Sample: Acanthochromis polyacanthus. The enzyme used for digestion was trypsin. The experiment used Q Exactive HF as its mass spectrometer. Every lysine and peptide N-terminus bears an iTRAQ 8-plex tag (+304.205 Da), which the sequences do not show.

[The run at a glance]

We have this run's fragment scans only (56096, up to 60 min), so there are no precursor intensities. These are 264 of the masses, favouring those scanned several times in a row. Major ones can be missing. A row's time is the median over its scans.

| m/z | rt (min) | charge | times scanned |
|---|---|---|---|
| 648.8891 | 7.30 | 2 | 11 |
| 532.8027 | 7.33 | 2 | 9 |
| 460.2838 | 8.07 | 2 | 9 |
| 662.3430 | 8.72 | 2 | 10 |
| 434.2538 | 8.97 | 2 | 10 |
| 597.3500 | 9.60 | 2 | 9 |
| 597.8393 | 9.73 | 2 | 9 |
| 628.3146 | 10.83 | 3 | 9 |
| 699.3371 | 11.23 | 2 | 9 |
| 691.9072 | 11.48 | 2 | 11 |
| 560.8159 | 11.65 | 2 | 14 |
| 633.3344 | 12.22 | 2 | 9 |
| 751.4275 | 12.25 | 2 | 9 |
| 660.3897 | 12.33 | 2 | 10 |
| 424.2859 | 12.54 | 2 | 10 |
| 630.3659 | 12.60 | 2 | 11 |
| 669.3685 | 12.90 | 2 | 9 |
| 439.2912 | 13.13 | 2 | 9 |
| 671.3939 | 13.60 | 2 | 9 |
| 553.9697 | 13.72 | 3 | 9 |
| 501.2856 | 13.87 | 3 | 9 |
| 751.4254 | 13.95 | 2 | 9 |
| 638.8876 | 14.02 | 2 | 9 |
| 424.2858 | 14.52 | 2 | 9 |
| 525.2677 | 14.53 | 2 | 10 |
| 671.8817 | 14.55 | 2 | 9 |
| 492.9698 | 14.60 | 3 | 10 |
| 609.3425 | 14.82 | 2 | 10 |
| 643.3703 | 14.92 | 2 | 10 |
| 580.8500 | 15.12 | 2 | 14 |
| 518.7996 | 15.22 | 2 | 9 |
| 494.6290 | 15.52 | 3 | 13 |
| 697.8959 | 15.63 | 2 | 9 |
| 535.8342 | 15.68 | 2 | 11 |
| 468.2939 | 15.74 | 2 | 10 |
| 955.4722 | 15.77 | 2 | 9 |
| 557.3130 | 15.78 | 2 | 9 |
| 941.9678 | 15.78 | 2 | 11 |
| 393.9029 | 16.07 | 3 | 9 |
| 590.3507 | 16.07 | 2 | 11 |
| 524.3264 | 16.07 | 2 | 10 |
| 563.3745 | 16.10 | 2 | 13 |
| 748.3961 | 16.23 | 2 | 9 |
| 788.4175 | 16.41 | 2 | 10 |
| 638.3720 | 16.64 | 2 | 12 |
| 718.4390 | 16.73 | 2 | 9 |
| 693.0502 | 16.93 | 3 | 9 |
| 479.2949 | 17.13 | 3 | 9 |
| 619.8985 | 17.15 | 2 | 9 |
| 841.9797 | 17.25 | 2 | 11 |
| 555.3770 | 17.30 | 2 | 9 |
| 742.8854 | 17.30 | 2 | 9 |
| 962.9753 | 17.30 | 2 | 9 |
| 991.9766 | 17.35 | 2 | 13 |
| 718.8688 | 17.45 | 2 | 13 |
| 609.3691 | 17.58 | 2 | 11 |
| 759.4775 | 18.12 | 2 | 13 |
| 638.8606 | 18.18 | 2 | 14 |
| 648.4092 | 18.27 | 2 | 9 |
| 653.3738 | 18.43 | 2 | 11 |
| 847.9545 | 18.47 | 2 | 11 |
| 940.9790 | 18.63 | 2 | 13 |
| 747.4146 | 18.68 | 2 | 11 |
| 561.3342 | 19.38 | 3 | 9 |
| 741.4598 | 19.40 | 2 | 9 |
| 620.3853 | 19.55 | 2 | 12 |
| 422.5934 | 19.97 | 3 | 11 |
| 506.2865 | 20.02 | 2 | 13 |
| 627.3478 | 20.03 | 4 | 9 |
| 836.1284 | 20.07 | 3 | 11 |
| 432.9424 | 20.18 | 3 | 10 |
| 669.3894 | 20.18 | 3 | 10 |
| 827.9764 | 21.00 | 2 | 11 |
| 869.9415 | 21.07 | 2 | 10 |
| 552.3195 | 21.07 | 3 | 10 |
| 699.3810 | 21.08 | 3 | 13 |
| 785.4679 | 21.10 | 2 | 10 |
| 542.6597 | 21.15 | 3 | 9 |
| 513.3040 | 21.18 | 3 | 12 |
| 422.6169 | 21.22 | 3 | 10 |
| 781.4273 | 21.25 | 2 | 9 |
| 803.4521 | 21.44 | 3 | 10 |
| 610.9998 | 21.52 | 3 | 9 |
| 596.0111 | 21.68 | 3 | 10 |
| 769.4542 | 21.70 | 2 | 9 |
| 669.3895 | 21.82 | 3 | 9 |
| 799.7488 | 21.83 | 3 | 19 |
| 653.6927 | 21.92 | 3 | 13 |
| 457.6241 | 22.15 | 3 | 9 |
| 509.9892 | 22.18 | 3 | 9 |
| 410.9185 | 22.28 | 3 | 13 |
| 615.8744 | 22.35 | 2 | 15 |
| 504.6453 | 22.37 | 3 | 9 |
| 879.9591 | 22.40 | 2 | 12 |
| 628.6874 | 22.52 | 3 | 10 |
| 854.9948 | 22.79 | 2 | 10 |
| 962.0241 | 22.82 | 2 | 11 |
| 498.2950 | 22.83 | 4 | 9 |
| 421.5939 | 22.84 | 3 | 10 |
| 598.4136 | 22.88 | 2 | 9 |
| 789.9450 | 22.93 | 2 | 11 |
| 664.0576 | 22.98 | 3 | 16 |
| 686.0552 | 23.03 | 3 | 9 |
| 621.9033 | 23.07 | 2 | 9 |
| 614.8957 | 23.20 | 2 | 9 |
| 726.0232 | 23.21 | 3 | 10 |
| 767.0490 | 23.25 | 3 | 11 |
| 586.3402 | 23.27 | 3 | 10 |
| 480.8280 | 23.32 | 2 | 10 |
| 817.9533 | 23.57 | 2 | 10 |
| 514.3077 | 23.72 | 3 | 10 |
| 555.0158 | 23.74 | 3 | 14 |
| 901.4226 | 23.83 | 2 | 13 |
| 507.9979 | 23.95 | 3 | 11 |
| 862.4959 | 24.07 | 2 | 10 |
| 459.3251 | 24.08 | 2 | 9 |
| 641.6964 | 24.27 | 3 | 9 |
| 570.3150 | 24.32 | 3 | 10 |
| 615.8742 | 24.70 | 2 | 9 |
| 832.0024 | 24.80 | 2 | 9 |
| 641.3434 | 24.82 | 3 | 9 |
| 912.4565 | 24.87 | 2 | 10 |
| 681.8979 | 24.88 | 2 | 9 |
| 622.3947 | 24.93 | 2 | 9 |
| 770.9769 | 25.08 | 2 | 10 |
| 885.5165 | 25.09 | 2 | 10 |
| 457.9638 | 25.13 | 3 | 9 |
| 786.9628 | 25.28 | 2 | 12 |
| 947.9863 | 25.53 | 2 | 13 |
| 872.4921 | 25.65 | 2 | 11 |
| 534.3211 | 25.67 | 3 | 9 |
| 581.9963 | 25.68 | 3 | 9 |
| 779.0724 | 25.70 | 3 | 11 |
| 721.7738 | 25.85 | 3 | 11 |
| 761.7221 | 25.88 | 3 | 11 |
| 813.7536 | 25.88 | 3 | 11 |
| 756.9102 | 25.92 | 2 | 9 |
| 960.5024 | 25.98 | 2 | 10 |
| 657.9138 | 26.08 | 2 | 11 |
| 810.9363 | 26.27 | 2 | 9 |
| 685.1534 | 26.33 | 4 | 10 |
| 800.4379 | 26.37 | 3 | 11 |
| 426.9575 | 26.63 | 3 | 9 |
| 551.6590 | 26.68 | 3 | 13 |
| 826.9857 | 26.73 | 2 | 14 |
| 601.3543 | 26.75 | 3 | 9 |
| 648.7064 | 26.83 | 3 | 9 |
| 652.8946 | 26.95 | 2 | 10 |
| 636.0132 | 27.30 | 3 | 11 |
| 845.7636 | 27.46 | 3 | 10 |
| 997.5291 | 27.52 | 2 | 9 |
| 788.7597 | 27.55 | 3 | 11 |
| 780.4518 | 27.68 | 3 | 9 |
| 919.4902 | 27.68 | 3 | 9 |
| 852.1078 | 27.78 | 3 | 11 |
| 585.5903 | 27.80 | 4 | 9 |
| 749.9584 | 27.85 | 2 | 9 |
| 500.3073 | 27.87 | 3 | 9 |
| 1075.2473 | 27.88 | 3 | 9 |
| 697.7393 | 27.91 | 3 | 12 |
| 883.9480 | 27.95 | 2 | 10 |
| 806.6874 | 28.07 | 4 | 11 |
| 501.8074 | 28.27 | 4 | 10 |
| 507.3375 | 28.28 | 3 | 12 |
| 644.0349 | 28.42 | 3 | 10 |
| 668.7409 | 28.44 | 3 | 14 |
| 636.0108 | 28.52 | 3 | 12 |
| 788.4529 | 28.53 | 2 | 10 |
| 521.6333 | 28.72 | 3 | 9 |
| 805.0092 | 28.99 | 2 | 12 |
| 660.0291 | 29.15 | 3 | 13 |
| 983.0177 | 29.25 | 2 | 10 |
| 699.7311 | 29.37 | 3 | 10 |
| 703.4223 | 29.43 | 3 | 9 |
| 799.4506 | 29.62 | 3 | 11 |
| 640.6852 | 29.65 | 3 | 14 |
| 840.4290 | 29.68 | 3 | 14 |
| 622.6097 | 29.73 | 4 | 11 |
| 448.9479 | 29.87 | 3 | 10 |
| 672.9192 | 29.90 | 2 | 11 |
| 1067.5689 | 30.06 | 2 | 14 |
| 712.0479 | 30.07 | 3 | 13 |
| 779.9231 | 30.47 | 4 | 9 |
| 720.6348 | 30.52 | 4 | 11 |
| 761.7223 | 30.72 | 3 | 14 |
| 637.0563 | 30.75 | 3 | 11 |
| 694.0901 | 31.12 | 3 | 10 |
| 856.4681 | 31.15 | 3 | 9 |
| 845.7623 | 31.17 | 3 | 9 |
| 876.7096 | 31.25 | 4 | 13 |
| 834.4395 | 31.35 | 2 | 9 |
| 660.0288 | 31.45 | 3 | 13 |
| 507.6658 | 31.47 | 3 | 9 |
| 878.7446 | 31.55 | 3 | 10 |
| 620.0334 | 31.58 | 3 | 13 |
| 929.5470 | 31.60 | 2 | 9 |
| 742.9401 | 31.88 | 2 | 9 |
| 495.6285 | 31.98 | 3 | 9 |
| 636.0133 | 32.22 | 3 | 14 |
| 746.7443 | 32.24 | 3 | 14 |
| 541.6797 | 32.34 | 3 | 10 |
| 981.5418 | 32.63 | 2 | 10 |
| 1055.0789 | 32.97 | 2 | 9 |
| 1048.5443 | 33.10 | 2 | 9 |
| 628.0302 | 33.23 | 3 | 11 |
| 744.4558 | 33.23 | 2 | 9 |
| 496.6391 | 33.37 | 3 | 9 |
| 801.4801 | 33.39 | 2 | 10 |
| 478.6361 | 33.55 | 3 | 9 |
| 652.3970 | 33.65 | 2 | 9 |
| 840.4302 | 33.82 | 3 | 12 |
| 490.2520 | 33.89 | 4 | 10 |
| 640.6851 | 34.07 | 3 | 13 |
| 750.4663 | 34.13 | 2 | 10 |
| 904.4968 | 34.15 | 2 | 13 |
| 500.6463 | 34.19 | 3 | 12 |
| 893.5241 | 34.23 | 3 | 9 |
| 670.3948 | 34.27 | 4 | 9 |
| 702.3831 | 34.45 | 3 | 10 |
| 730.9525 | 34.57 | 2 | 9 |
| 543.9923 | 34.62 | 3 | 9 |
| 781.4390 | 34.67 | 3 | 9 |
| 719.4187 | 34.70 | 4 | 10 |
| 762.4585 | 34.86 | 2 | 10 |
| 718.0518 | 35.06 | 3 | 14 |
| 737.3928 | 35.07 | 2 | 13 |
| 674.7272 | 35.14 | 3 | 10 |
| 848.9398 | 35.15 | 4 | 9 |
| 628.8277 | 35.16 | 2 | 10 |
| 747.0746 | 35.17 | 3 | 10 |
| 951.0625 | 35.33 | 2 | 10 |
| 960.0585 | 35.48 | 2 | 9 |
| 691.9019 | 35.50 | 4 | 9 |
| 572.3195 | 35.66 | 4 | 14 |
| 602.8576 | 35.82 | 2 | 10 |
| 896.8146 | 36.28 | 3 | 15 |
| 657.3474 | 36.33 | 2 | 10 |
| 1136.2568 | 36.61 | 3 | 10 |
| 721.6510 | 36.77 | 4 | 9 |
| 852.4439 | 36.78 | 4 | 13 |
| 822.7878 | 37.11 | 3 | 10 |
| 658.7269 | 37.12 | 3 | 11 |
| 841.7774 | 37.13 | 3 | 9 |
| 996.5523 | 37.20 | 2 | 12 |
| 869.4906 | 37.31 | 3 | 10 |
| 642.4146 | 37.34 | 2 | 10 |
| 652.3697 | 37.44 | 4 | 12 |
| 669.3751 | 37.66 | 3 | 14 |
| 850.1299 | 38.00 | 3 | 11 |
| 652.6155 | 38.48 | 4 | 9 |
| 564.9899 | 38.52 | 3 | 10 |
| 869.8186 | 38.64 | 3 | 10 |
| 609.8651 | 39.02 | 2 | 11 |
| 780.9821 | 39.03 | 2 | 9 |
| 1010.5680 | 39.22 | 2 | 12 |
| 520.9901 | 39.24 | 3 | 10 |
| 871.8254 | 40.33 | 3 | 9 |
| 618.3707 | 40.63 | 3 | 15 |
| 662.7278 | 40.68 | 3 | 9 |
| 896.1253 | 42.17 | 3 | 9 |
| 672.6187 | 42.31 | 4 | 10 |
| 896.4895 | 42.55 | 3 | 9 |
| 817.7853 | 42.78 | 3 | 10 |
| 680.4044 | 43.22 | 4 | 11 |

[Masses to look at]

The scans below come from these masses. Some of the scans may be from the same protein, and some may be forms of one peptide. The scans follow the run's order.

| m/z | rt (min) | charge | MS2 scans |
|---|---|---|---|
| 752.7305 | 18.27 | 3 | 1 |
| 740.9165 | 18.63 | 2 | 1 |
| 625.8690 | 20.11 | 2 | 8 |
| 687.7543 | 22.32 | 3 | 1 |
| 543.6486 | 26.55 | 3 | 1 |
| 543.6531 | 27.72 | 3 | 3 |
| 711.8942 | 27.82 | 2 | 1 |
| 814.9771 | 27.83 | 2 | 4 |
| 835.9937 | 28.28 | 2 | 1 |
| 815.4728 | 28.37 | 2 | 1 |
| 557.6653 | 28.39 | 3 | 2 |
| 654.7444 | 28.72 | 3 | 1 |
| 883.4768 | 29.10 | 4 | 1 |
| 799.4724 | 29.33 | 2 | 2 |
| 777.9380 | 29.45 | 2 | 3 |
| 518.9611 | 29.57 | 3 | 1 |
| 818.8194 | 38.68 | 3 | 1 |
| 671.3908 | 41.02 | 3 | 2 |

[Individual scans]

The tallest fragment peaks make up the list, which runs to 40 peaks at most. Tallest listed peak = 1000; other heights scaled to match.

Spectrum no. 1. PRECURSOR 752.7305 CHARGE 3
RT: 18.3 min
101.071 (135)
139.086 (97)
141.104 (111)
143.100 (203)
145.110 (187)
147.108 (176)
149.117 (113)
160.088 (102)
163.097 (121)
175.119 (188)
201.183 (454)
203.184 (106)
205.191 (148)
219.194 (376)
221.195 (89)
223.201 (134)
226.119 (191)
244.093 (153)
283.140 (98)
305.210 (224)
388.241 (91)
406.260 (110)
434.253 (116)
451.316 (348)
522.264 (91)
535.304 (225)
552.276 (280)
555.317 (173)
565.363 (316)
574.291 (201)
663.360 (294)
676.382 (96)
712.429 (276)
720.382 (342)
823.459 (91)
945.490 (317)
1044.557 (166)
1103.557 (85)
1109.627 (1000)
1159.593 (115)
Ion assignments:
| m/z | ion |
|---|---|
| 451.316 | y(1) |
| 565.363 | y(2) |
| 712.429 | y(3) |
| 406.260 | b(1) |
| 535.304 | b(2) |
| 663.360 | b(3) |
| 720.382 | b(4) |
| 945.490 | b(6) |
| 1044.557 | b(7) |
| 1159.593 | b(8) |
| 823.459 | y(4)-NH3 |
| 283.140 | int. QGP |
| 101.071 | Q immonium |
| 305.210 | cleaved tag |
Top candidate: TEQGPQVDQEQFNK
Est. probability: 0.99
Alternative assignments: nothing close
From: aldehyde dehydrogenase (NAD(+)) (A0A3Q1GLJ6)

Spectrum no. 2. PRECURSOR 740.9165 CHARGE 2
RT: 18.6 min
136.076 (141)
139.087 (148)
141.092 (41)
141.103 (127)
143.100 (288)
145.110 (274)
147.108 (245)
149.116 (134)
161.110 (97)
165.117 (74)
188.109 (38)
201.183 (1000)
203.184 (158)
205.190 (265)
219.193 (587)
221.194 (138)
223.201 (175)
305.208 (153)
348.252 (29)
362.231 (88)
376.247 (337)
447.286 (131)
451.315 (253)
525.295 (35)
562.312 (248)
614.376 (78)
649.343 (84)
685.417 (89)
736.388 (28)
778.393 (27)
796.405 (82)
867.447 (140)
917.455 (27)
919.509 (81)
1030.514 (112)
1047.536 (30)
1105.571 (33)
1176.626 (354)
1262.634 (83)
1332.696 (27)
Ion assignments:
| m/z | ion |
|---|---|
| 451.315 | y(1) |
| 614.376 | y(2) |
| 685.417 | y(3) |
| 919.509 | y(5) |
| 1105.571 | y(7) |
| 376.247 | b(1) |
| 447.286 | b(2) |
| 562.312 | b(3) |
| 649.343 | b(4) |
| 796.405 | b(5) |
| 867.447 | b(6) |
| 1030.514 | b(7) |
| 778.393 | b(5)-H2O |
| 348.252 | a(1) |
| 136.076 | Y immonium |
| 305.208 | cleaved tag |
Top candidate: AADSFAYK
Est. probability: 0.99
Alternative assignments: nothing close
From: Parvalbumin (A0A3Q1G135)

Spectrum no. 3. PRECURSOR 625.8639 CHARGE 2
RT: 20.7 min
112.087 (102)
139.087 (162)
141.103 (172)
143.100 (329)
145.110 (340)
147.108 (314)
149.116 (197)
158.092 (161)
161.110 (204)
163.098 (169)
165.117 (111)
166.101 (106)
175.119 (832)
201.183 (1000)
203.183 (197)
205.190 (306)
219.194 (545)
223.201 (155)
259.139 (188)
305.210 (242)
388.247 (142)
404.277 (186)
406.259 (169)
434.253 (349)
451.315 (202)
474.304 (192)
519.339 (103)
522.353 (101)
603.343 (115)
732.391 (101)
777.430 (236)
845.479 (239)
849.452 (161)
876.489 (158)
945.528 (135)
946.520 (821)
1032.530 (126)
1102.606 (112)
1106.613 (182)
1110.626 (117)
Ion assignments:
| m/z | ion |
|---|---|
| 175.119 | y(1) |
| 474.304 | y(4) |
| 603.343 | y(5) |
| 732.391 | y(6) |
| 845.479 | y(7) |
| 406.259 | b(1) |
| 519.339 | b(2) |
| 777.430 | b(4) |
| 876.489 | b(5) |
| 158.092 | y(1)-NH3 |
| 259.139 | y(2)-NH3 |
| 112.087 | R-NH3 immonium |
| 305.210 | cleaved tag |
Top candidate: TLEEVVTR
Est. probability: 0.99
Alternative assignments: nothing close
From: aldehyde dehydrogenase (NAD(+)) (A0A3Q1GLJ6)

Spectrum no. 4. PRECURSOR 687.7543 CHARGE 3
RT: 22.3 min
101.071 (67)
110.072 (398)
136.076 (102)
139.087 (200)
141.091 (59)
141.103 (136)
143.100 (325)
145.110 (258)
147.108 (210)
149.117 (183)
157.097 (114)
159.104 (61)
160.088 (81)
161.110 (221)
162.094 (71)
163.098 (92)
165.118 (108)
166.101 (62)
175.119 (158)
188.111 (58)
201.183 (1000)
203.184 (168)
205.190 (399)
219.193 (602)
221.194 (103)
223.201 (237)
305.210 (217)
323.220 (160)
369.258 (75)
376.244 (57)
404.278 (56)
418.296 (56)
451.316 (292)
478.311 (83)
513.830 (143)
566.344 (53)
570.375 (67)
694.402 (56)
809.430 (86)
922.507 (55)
Ion assignments:
| m/z | ion |
|---|---|
| 451.316 | y(1) |
| 566.344 | y(2) |
| 694.402 | y(3) |
| 809.430 | y(4) |
| 922.507 | y(5) |
| 369.258 | b(1)^2+ |
| 478.311 | b(3)^2+ |
| 513.830 | b(4)^2+ |
| 570.375 | b(5)^2+ |
| 101.071 | Q immonium |
| 305.210 | cleaved tag |
Top candidate: KAFAIIDQDK
Est. probability: 0.90
Alternative assignments: nothing close
From: Parvalbumin (A0A3Q1G135)

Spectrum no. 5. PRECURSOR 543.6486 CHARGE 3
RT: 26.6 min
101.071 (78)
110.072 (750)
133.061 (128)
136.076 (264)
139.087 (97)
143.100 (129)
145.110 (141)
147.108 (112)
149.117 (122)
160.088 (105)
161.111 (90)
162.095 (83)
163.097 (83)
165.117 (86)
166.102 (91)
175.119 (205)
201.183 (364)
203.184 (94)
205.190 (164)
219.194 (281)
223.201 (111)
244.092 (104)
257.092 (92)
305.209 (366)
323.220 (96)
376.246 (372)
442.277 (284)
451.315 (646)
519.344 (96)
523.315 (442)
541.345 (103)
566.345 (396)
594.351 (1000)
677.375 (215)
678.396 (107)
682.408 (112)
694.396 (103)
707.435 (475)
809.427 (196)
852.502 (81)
Relative to scan 4, the neutral mass is about 432.32 Da lighter. The peaks in common include that scan's y(1), y(2), y(3) and y(4).
Ion assignments:
| m/z | ion |
|---|---|
| 451.315 | y(1) |
| 566.345 | y(2) |
| 694.396 | y(3) |
| 809.427 | y(4) |
| 376.246 | b(1) |
| 523.315 | b(2) |
| 594.351 | b(3) |
| 707.435 | b(4) |
| 677.375 | y(3)-NH3 |
| 244.092 | int. DQ |
| 101.071 | Q immonium |
| 305.209 | cleaved tag |
Top candidate: AFAIIDQDK
Est. probability: 0.90
Alternative assignments: nothing close
From: Parvalbumin (A0A3Q1G135)
Looks chimeric with: TLYIGVHVPLGR, 3+, precursor 543.66. Ions: y(1) 175.119, y(4) 442.277, b(2) 519.344, y(5) 541.345, y(6) 678.396, b(5) 852.502

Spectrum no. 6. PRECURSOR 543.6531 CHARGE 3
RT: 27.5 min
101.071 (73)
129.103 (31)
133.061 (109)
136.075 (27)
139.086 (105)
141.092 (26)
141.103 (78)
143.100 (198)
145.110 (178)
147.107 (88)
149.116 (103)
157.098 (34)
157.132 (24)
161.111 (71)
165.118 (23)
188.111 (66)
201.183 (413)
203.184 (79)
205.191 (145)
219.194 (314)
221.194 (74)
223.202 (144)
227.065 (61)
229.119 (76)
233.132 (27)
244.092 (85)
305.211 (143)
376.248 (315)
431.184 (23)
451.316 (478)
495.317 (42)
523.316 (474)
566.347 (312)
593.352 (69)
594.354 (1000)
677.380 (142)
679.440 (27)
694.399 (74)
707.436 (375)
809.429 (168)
Same precursor as scan 5. Shared peaks include that scan's b(1), b(2), b(3), b(4), y(1), y(2), y(3) and y(4).
Ion assignments:
| m/z | ion |
|---|---|
| 451.316 | y(1) |
| 566.347 | y(2) |
| 694.399 | y(3) |
| 809.429 | y(4) |
| 376.248 | b(1) |
| 523.316 | b(2) |
| 594.354 | b(3) |
| 707.436 | b(4) |
| 677.380 | y(3)-NH3 |
| 495.317 | a(2) |
| 679.440 | a(4) |
| 229.119 | int. ID |
| 244.092 | int. DQ |
| 101.071 | Q immonium |
| 305.211 | cleaved tag |
Top candidate: AFAIIDQDK
Est. probability: 0.99
Alternative assignments: nothing close
From: Parvalbumin (A0A3Q1G135)

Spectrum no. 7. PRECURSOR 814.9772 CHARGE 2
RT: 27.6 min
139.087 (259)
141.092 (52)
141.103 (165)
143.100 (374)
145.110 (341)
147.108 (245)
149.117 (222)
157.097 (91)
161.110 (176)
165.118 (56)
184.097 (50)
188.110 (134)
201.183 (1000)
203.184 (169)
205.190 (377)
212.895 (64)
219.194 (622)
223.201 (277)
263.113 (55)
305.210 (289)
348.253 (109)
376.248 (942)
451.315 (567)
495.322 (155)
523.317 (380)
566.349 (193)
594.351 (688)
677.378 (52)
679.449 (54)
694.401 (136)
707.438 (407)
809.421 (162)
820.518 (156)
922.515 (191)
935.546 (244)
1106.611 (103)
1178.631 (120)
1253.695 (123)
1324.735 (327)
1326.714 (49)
Same neutral mass as scan 6, at another charge and at about the same time. Shared peaks include that scan's b(1), b(2), b(3), b(4), y(1), y(2), y(3) and y(4).
Ion assignments:
| m/z | ion |
|---|---|
| 451.315 | y(1) |
| 566.349 | y(2) |
| 694.401 | y(3) |
| 809.421 | y(4) |
| 922.515 | y(5) |
| 1253.695 | y(8) |
| 376.248 | b(1) |
| 523.317 | b(2) |
| 594.351 | b(3) |
| 707.438 | b(4) |
| 820.518 | b(5) |
| 935.546 | b(6) |
| 1178.631 | b(8) |
| 677.378 | y(3)-NH3 |
| 348.253 | a(1) |
| 495.322 | a(2) |
| 305.210 | cleaved tag |
Top candidate: AFAIIDQDK
Est. probability: 0.99
Alternative assignments: nothing close
From: Parvalbumin (A0A3Q1G135)

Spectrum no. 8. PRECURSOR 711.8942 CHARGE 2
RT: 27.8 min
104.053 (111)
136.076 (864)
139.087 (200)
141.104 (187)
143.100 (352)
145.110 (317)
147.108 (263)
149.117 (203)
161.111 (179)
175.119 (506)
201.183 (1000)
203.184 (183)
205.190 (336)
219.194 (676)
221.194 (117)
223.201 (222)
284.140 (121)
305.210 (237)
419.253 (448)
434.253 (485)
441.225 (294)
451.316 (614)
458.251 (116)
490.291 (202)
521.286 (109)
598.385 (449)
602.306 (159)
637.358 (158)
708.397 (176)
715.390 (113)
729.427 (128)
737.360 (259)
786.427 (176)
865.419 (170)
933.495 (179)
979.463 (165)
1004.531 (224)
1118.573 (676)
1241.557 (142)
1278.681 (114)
Ion assignments:
| m/z | ion |
|---|---|
| 175.119 | y(1) |
| 458.251 | y(3) |
| 602.306 | y(5) |
| 715.390 | y(6) |
| 786.427 | y(7) |
| 933.495 | y(8) |
| 1004.531 | y(9) |
| 419.253 | b(1) |
| 490.291 | b(2) |
| 637.358 | b(3) |
| 708.397 | b(4) |
| 441.225 | y(3)-NH3 |
| 305.210 | cleaved tag |
Top candidate: NAFALGSPWR
Est. probability: 0.99
Alternative assignments: nothing close
From: aldehyde dehydrogenase (NAD(+)) (A0A3Q1GLJ6)

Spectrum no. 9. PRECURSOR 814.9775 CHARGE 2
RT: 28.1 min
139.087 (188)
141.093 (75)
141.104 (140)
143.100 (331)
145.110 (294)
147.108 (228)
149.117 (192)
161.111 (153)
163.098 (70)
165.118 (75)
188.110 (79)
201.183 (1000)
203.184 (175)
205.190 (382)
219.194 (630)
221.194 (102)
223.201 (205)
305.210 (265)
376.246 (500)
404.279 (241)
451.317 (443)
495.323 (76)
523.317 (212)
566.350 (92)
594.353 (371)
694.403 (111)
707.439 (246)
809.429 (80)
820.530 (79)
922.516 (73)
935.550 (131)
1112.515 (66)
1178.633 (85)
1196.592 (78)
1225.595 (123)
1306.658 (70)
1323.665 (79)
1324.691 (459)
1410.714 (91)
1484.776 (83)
The same precursor as scan 7. The peaks in common include that scan's b(5), b(6), b(8), y(1), y(2), y(3), y(4) and y(5).
Ion assignments:
| m/z | ion |
|---|---|
| 451.317 | y(1) |
| 566.350 | y(2) |
| 694.403 | y(3) |
| 809.429 | y(4) |
| 922.516 | y(5) |
| 376.246 | b(1) |
| 523.317 | b(2) |
| 594.353 | b(3) |
| 707.439 | b(4) |
| 820.530 | b(5) |
| 935.550 | b(6) |
| 1178.633 | b(8) |
| 495.323 | a(2) |
| 305.210 | cleaved tag |
Top candidate: AFAIIDQDK
Est. probability: 0.99
Alternative assignments: nothing close
From: Parvalbumin (A0A3Q1G135)

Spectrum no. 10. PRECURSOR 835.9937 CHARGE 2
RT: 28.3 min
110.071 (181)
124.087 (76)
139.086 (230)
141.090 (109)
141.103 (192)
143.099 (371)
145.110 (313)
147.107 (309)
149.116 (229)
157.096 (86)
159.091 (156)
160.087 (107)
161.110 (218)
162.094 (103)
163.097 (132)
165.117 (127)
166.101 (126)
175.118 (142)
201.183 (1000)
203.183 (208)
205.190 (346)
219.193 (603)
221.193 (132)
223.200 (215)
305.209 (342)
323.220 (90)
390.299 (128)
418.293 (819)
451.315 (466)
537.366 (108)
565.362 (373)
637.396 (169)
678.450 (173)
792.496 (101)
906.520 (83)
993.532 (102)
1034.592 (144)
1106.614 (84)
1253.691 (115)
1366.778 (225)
Ion assignments:
| m/z | ion |
|---|---|
| 451.315 | y(1) |
| 637.396 | y(2) |
| 993.532 | y(5) |
| 1106.614 | y(6) |
| 1253.691 | y(7) |
| 418.293 | b(1) |
| 565.362 | b(2) |
| 678.450 | b(3) |
| 792.496 | b(4) |
| 906.520 | b(5) |
| 1034.592 | b(6) |
| 390.299 | a(1) |
| 537.366 | a(2) |
| 159.091 | W immonium |
| 305.209 | cleaved tag |
Top candidate: LFINNQWK
Est. probability: 0.99
Alternative assignments: nothing close
From: aldehyde dehydrogenase (NAD(+)) (A0A3Q1GLJ6)

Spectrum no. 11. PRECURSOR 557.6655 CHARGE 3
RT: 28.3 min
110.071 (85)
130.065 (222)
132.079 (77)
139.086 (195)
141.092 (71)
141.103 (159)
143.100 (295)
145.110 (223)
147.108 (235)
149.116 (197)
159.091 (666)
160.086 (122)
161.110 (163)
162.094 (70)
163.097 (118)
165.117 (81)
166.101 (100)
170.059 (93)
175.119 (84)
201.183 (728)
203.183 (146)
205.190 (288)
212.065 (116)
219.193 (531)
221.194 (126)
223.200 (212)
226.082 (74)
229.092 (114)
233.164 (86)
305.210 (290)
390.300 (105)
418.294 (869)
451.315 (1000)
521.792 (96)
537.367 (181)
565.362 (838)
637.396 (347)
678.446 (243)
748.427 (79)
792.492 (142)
The same neutral mass as scan 10, at another charge and at about the same time. The peaks in common include scan 10's b(1), b(2), b(3), b(4), y(1) and y(2).
Ion assignments:
| m/z | ion |
|---|---|
| 451.315 | y(1) |
| 637.396 | y(2) |
| 418.294 | b(1) |
| 565.362 | b(2) |
| 678.446 | b(3) |
| 792.492 | b(4) |
| 748.427 | y(3)-NH3 |
| 390.300 | a(1) |
| 537.367 | a(2) |
| 229.092 | int. NN |
| 159.091 | W immonium |
| 305.210 | cleaved tag |
Top candidate: LFINNQWK
Est. probability: 0.99
Alternative assignments: nothing close
From: aldehyde dehydrogenase (NAD(+)) (A0A3Q1GLJ6)

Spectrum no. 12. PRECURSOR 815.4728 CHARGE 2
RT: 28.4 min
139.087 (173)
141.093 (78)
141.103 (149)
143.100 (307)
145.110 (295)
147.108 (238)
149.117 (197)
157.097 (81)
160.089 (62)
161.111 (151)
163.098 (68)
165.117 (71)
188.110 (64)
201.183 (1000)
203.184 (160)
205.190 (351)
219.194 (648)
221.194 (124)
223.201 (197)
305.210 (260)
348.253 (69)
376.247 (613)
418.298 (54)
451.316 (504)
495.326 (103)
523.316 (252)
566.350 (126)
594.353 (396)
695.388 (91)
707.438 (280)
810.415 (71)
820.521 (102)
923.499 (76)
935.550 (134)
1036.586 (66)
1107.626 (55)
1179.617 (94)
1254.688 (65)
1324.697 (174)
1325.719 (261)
Relative to scan 9, the neutral mass is about 0.99 Da heavier. The peaks in common include that scan's b(1), b(2), b(3), b(4), b(5), b(6), y(1) and y(2). Shifted by that mass: scan 9's b(8) to 1179.617, y(3) to 695.388, y(4) to 810.415, y(5) to 923.499.
Ion assignments:
| m/z | ion |
|---|---|
| 451.316 | y(1) |
| 566.350 | y(2) |
| 695.388 | y(3) |
| 810.415 | y(4) |
| 923.499 | y(5) |
| 1036.586 | y(6) |
| 1107.626 | y(7) |
| 1254.688 | y(8) |
| 376.247 | b(1) |
| 523.316 | b(2) |
| 594.353 | b(3) |
| 707.438 | b(4) |
| 820.521 | b(5) |
| 935.550 | b(6) |
| 1179.617 | b(8) |
| 348.253 | a(1) |
| 495.326 | a(2) |
| 305.210 | cleaved tag |
Top candidate: AFAIIDQ(+0.98)DK
Est. probability: 0.99
Alternative assignments: nothing close
From: Parvalbumin (A0A3Q1G135)

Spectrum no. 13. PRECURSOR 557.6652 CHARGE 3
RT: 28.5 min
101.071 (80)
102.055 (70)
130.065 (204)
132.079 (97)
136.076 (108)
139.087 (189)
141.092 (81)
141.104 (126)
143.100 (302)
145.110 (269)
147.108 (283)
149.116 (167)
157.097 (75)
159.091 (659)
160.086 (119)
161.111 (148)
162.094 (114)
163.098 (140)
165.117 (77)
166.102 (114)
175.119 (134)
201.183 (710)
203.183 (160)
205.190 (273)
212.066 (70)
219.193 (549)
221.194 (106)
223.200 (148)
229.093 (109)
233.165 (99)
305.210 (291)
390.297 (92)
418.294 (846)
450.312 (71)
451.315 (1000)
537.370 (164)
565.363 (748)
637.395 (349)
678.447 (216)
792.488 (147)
The same precursor as scan 11 and at about the same time. The peaks in common include that scan's b(1), b(2), b(3), b(4), y(1) and y(2).
Ion assignments:
| m/z | ion |
|---|---|
| 451.315 | y(1) |
| 637.395 | y(2) |
| 418.294 | b(1) |
| 565.363 | b(2) |
| 678.447 | b(3) |
| 792.488 | b(4) |
| 390.297 | a(1) |
| 537.370 | a(2) |
| 229.093 | int. NN |
| 101.071 | Q immonium |
| 159.091 | W immonium |
| 305.210 | cleaved tag |
Top candidate: LFINNQWK
Est. probability: 0.99
Alternative assignments: nothing close
From: aldehyde dehydrogenase (NAD(+)) (A0A3Q1GLJ6)

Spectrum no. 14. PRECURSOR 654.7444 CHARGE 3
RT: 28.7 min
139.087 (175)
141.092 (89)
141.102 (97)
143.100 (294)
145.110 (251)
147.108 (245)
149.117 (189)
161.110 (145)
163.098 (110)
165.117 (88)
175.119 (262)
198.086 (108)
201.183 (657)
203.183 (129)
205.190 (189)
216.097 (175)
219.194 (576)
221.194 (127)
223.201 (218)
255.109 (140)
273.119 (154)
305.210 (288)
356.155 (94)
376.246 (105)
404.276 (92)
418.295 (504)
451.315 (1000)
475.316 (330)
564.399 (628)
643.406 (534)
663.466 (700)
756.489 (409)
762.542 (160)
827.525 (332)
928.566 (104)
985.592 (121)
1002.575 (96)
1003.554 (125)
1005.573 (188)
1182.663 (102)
Ion assignments:
| m/z | ion |
|---|---|
| 451.315 | y(1) |
| 564.399 | y(2) |
| 663.466 | y(3) |
| 762.542 | y(4) |
| 418.295 | b(1) |
| 475.316 | b(2) |
| 643.406 | b(4) |
| 756.489 | b(5) |
| 827.525 | b(6) |
| 928.566 | b(7) |
| 985.592 | b(8) |
| 1182.663 | b(10)-H2O |
| 198.086 | int. NT-H2O |
| 216.097 | int. NT |
| 255.109 | int. TGN-H2O |
| 273.119 | int. TGN |
| 305.210 | cleaved tag |
Top candidate: LGPALATGNTVVLK
Est. probability: 0.99
Alternative assignments: nothing close
From: aldehyde dehydrogenase (NAD(+)) (A0A3Q1GLJ6)

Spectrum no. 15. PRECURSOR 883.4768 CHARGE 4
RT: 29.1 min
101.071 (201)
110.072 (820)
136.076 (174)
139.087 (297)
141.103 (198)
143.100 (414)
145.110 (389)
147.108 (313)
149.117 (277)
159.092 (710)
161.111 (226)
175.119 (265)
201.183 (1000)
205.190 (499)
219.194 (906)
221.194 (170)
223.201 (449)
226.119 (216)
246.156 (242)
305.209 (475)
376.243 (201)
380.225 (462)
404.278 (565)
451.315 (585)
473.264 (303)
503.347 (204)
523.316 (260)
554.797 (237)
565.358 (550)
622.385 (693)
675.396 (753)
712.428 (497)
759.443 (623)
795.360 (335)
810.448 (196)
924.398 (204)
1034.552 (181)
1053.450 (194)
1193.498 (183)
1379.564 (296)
Against scan 1, the neutral mass is about 1274.71 Da heavier. The peaks in common include that scan's y(1), y(2) and y(3).
Ion assignments:
| m/z | ion |
|---|---|
| 451.315 | y(1) |
| 565.358 | y(2) |
| 712.428 | y(3) |
| 404.278 | b(1) |
| 503.347 | b(2) |
| 675.396 | b(4) |
| 101.071 | Q immonium |
| 305.209 | cleaved tag |
Top candidate: VVGDPFDLKTEQGPQVDQEQFNK
Est. probability: 0.90
Alternative assignments: nothing close
From: aldehyde dehydrogenase (NAD(+)) (A0A3Q1GLJ6)
Looks chimeric with: AFVHWYVGEGM(+15.99)EEGEFSEAR, 3+, precursor 884.07. Ions: y(1) 175.119, y(2) 246.156, b(2) 523.316, b(3) 622.385, b(4) 759.443, y(7) 795.360, y(8) 924.398

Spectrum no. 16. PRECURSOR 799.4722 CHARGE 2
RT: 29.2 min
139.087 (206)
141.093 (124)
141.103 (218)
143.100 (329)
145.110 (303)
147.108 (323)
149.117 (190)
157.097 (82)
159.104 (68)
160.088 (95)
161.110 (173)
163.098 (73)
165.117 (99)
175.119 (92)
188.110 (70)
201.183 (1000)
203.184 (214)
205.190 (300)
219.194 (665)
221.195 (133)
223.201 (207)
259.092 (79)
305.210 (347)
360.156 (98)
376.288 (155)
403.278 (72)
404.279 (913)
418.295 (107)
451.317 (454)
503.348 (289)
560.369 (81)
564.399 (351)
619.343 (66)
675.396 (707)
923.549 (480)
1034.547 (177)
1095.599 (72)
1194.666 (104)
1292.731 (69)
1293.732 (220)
Relative to scan 15, this peptide measures about 1932.95 Da lighter. Recurring here: that scan's b(1), b(2), b(4) and y(1).
Ion assignments:
| m/z | ion |
|---|---|
| 451.317 | y(1) |
| 564.399 | y(2) |
| 923.549 | y(5) |
| 1095.599 | y(7) |
| 1194.666 | y(8) |
| 404.279 | b(1) |
| 503.348 | b(2) |
| 560.369 | b(3) |
| 675.396 | b(4) |
| 1034.547 | b(7) |
| 376.288 | a(1) |
| 360.156 | int. DPF |
| 305.210 | cleaved tag |
Top candidate: VVGDPFDLK
Est. probability: 0.99
Alternative assignments: nothing close
From: aldehyde dehydrogenase (NAD(+)) (A0A3Q1GLJ6)

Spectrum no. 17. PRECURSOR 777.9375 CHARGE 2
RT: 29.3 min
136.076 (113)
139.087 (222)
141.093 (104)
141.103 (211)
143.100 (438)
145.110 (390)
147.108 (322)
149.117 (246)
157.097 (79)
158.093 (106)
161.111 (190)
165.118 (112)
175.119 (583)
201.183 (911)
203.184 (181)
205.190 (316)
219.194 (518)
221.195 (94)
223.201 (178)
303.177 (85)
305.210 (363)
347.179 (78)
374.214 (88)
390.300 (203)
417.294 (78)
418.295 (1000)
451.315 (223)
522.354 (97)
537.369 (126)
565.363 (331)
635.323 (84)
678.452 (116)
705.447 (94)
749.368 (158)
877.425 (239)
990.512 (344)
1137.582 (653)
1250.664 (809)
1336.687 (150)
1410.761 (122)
Ion assignments:
| m/z | ion |
|---|---|
| 175.119 | y(1) |
| 303.177 | y(3) |
| 374.214 | y(4) |
| 635.323 | y(6) |
| 749.368 | y(7) |
| 877.425 | y(8) |
| 990.512 | y(9) |
| 1137.582 | y(10) |
| 418.295 | b(1) |
| 565.363 | b(2) |
| 678.452 | b(3) |
| 158.093 | y(1)-NH3 |
| 390.300 | a(1) |
| 537.369 | a(2) |
| 305.210 | cleaved tag |
Top candidate: LFLQNFNAGAR
Est. probability: 0.99
Alternative assignments: nothing close
From: Parvalbumin (A0A3Q1G135)

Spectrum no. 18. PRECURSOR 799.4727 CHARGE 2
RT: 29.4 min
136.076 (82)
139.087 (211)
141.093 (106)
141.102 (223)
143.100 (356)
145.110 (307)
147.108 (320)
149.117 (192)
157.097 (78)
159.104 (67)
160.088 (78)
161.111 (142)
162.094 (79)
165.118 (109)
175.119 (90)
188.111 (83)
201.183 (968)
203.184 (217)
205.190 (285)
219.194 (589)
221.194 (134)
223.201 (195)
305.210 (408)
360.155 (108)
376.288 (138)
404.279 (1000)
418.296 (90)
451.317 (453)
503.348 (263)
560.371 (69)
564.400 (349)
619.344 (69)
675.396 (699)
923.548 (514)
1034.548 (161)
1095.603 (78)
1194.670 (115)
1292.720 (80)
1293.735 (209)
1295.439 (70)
Same precursor as scan 16 and at about the same time. Recurring here: that scan's b(3), b(4), b(7), y(1), y(2), y(5), y(7) and y(8).
Ion assignments:
| m/z | ion |
|---|---|
| 451.317 | y(1) |
| 564.400 | y(2) |
| 923.548 | y(5) |
| 1095.603 | y(7) |
| 1194.670 | y(8) |
| 404.279 | b(1) |
| 503.348 | b(2) |
| 560.371 | b(3) |
| 675.396 | b(4) |
| 1034.548 | b(7) |
| 376.288 | a(1) |
| 360.155 | int. DPF |
| 305.210 | cleaved tag |
Top candidate: VVGDPFDLK
Est. probability: 0.99
Alternative assignments: nothing close
From: aldehyde dehydrogenase (NAD(+)) (A0A3Q1GLJ6)

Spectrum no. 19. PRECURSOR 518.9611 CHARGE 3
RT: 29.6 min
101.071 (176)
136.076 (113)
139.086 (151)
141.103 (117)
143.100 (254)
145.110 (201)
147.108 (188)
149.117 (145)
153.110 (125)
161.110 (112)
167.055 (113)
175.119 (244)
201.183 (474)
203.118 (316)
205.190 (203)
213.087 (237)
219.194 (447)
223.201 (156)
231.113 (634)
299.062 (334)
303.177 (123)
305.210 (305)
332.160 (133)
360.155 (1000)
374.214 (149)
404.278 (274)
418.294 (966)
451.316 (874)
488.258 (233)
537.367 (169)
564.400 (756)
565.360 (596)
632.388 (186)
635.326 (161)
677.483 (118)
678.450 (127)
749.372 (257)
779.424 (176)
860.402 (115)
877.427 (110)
Same neutral mass as scan 17, in a different charge state and at about the same time. Recurring here: that scan's b(2), b(3), y(1), y(3), y(4), y(6), y(7) and y(8).
Ion assignments:
| m/z | ion |
|---|---|
| 175.119 | y(1) |
| 303.177 | y(3) |
| 374.214 | y(4) |
| 488.258 | y(5) |
| 635.326 | y(6) |
| 749.372 | y(7) |
| 877.427 | y(8) |
| 418.294 | b(1) |
| 565.360 | b(2) |
| 678.450 | b(3) |
| 860.402 | y(8)-NH3 |
| 537.367 | a(2) |
| 101.071 | Q immonium |
| 305.210 | cleaved tag |
Top candidate: LFLQNFNAGAR
Est. probability: 0.99
Alternative assignments: nothing close
From: Parvalbumin (A0A3Q1G135)

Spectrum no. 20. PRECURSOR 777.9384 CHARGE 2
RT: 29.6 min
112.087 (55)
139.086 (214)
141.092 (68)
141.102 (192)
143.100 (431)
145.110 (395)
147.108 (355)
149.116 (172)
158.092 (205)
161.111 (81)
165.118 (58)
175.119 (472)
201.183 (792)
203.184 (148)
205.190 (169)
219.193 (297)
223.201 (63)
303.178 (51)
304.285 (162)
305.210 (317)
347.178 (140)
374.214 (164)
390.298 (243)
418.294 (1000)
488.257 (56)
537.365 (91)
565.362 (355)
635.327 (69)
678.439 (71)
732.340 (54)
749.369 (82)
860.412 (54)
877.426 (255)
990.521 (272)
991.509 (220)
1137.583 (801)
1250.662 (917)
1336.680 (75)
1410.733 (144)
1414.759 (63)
The same neutral mass as scan 19, at another charge and at about the same time. Recurring here: that scan's b(3), y(1), y(3), y(4), y(5), y(6), y(7) and y(8).
Ion assignments:
| m/z | ion |
|---|---|
| 175.119 | y(1) |
| 303.178 | y(3) |
| 374.214 | y(4) |
| 488.257 | y(5) |
| 635.327 | y(6) |
| 749.369 | y(7) |
| 877.426 | y(8) |
| 990.521 | y(9) |
| 1137.583 | y(10) |
| 418.294 | b(1) |
| 565.362 | b(2) |
| 678.439 | b(3) |
| 158.092 | y(1)-NH3 |
| 732.340 | y(7)-NH3 |
| 860.412 | y(8)-NH3 |
| 390.298 | a(1) |
| 537.365 | a(2) |
| 112.087 | R-NH3 immonium |
| 305.210 | cleaved tag |
Top candidate: LFLQNFNAGAR
Est. probability: 0.99
Alternative assignments: nothing close
From: Parvalbumin (A0A3Q1G135)

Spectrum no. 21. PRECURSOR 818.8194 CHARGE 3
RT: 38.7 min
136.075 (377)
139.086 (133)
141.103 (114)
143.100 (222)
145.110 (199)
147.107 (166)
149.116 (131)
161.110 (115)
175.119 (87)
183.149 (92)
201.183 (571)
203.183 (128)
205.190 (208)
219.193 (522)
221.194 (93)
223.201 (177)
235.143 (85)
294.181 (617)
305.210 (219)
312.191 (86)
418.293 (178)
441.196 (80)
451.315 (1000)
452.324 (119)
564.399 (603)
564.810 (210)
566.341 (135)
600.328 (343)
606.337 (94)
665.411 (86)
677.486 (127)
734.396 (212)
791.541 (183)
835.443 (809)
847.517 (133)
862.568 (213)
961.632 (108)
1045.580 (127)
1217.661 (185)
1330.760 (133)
Ion assignments:
| m/z | ion |
|---|---|
| 451.315 | y(1) |
| 564.399 | y(2) |
| 677.486 | y(3) |
| 791.541 | y(4) |
| 862.568 | y(5) |
| 961.632 | y(6) |
| 606.337 | b(3) |
| 734.396 | b(4) |
| 835.443 | b(5) |
| 1045.580 | b(7) |
| 1217.661 | b(9) |
| 1330.760 | b(10) |
| 294.181 | int. TPL-H2O |
| 312.191 | int. TPL |
| 136.075 | Y immonium |
| 305.210 | cleaved tag |
Top candidate: TAEQTPLTALYVANLIK
Est. probability: 0.99
Alternative assignments: nothing close
From: aldehyde dehydrogenase (NAD(+)) (A0A3Q1GLJ6)

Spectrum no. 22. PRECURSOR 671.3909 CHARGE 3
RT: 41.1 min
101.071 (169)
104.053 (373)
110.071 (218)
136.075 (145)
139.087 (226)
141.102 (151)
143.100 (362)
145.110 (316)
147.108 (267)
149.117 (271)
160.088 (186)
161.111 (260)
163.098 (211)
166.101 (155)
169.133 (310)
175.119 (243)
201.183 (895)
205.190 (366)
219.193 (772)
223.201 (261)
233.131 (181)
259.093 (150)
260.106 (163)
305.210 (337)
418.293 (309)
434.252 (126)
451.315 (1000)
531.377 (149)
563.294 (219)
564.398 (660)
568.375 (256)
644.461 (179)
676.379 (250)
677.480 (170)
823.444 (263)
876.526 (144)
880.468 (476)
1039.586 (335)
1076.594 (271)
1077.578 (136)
Ion assignments:
| m/z | ion |
|---|---|
| 451.315 | y(1) |
| 564.398 | y(2) |
| 677.480 | y(3) |
| 434.252 | b(1) |
| 563.294 | b(2) |
| 676.379 | b(3) |
| 823.444 | b(4) |
| 880.468 | b(5) |
| 1076.594 | b(7) |
| 101.071 | Q immonium |
| 104.053 | M immonium |
| 305.210 | cleaved tag |
Top candidate: EEIFGPVMQILK
Est. probability: 0.99
Alternative assignments: nothing close
From: aldehyde dehydrogenase (NAD(+)) (A0A3Q1GLJ6)

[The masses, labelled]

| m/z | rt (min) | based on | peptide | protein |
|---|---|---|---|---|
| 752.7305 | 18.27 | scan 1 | TEQGPQVDQEQFNK | aldehyde dehydrogenase (NAD(+)) (A0A3Q1GLJ6) |
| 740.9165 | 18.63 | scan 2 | AADSFAYK | Parvalbumin (A0A3Q1G135) |
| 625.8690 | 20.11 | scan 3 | TLEEVVTR | aldehyde dehydrogenase (NAD(+)) (A0A3Q1GLJ6) |
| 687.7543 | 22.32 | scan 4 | KAFAIIDQDK | Parvalbumin (A0A3Q1G135) |
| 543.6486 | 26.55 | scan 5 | AFAIIDQDK | Parvalbumin (A0A3Q1G135) |
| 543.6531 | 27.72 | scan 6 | AFAIIDQDK | Parvalbumin (A0A3Q1G135) |
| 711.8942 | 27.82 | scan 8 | NAFALGSPWR | aldehyde dehydrogenase (NAD(+)) (A0A3Q1GLJ6) |
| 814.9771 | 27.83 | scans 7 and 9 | AFAIIDQDK | Parvalbumin (A0A3Q1G135) |
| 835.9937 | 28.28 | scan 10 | LFINNQWK | aldehyde dehydrogenase (NAD(+)) (A0A3Q1GLJ6) |
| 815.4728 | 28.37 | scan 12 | AFAIIDQ(+0.98)DK | Parvalbumin (A0A3Q1G135) |
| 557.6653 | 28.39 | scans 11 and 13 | LFINNQWK | aldehyde dehydrogenase (NAD(+)) (A0A3Q1GLJ6) |
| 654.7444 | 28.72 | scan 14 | LGPALATGNTVVLK | aldehyde dehydrogenase (NAD(+)) (A0A3Q1GLJ6) |
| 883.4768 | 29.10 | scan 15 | VVGDPFDLKTEQGPQVDQEQFNK | aldehyde dehydrogenase (NAD(+)) (A0A3Q1GLJ6) |
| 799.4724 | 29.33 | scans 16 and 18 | VVGDPFDLK | aldehyde dehydrogenase (NAD(+)) (A0A3Q1GLJ6) |
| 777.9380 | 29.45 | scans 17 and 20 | LFLQNFNAGAR | Parvalbumin (A0A3Q1G135) |
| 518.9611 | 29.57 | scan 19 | LFLQNFNAGAR | Parvalbumin (A0A3Q1G135) |
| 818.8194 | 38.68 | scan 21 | TAEQTPLTALYVANLIK | aldehyde dehydrogenase (NAD(+)) (A0A3Q1GLJ6) |
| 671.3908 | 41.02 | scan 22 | EEIFGPVMQILK | aldehyde dehydrogenase (NAD(+)) (A0A3Q1GLJ6) |

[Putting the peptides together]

- Scans 1, 3, 8, 10, 11, 13, 14, 15, 16, 18, 21 and 22: 9 peptides of aldehyde dehydrogenase (NAD(+)) (A0A3Q1GLJ6). These scans cover residues 40-47, 86-95, 197-227, 348-370, 416-427 and 430-437 of its 518 residues.
- Scans 2, 4, 5, 6, 7, 9, 12, 17, 19 and 20: 4 peptides of Parvalbumin (A0A3Q1G135). These scans cover residues 21-28, 46-55 and 66-76 of its 109 residues.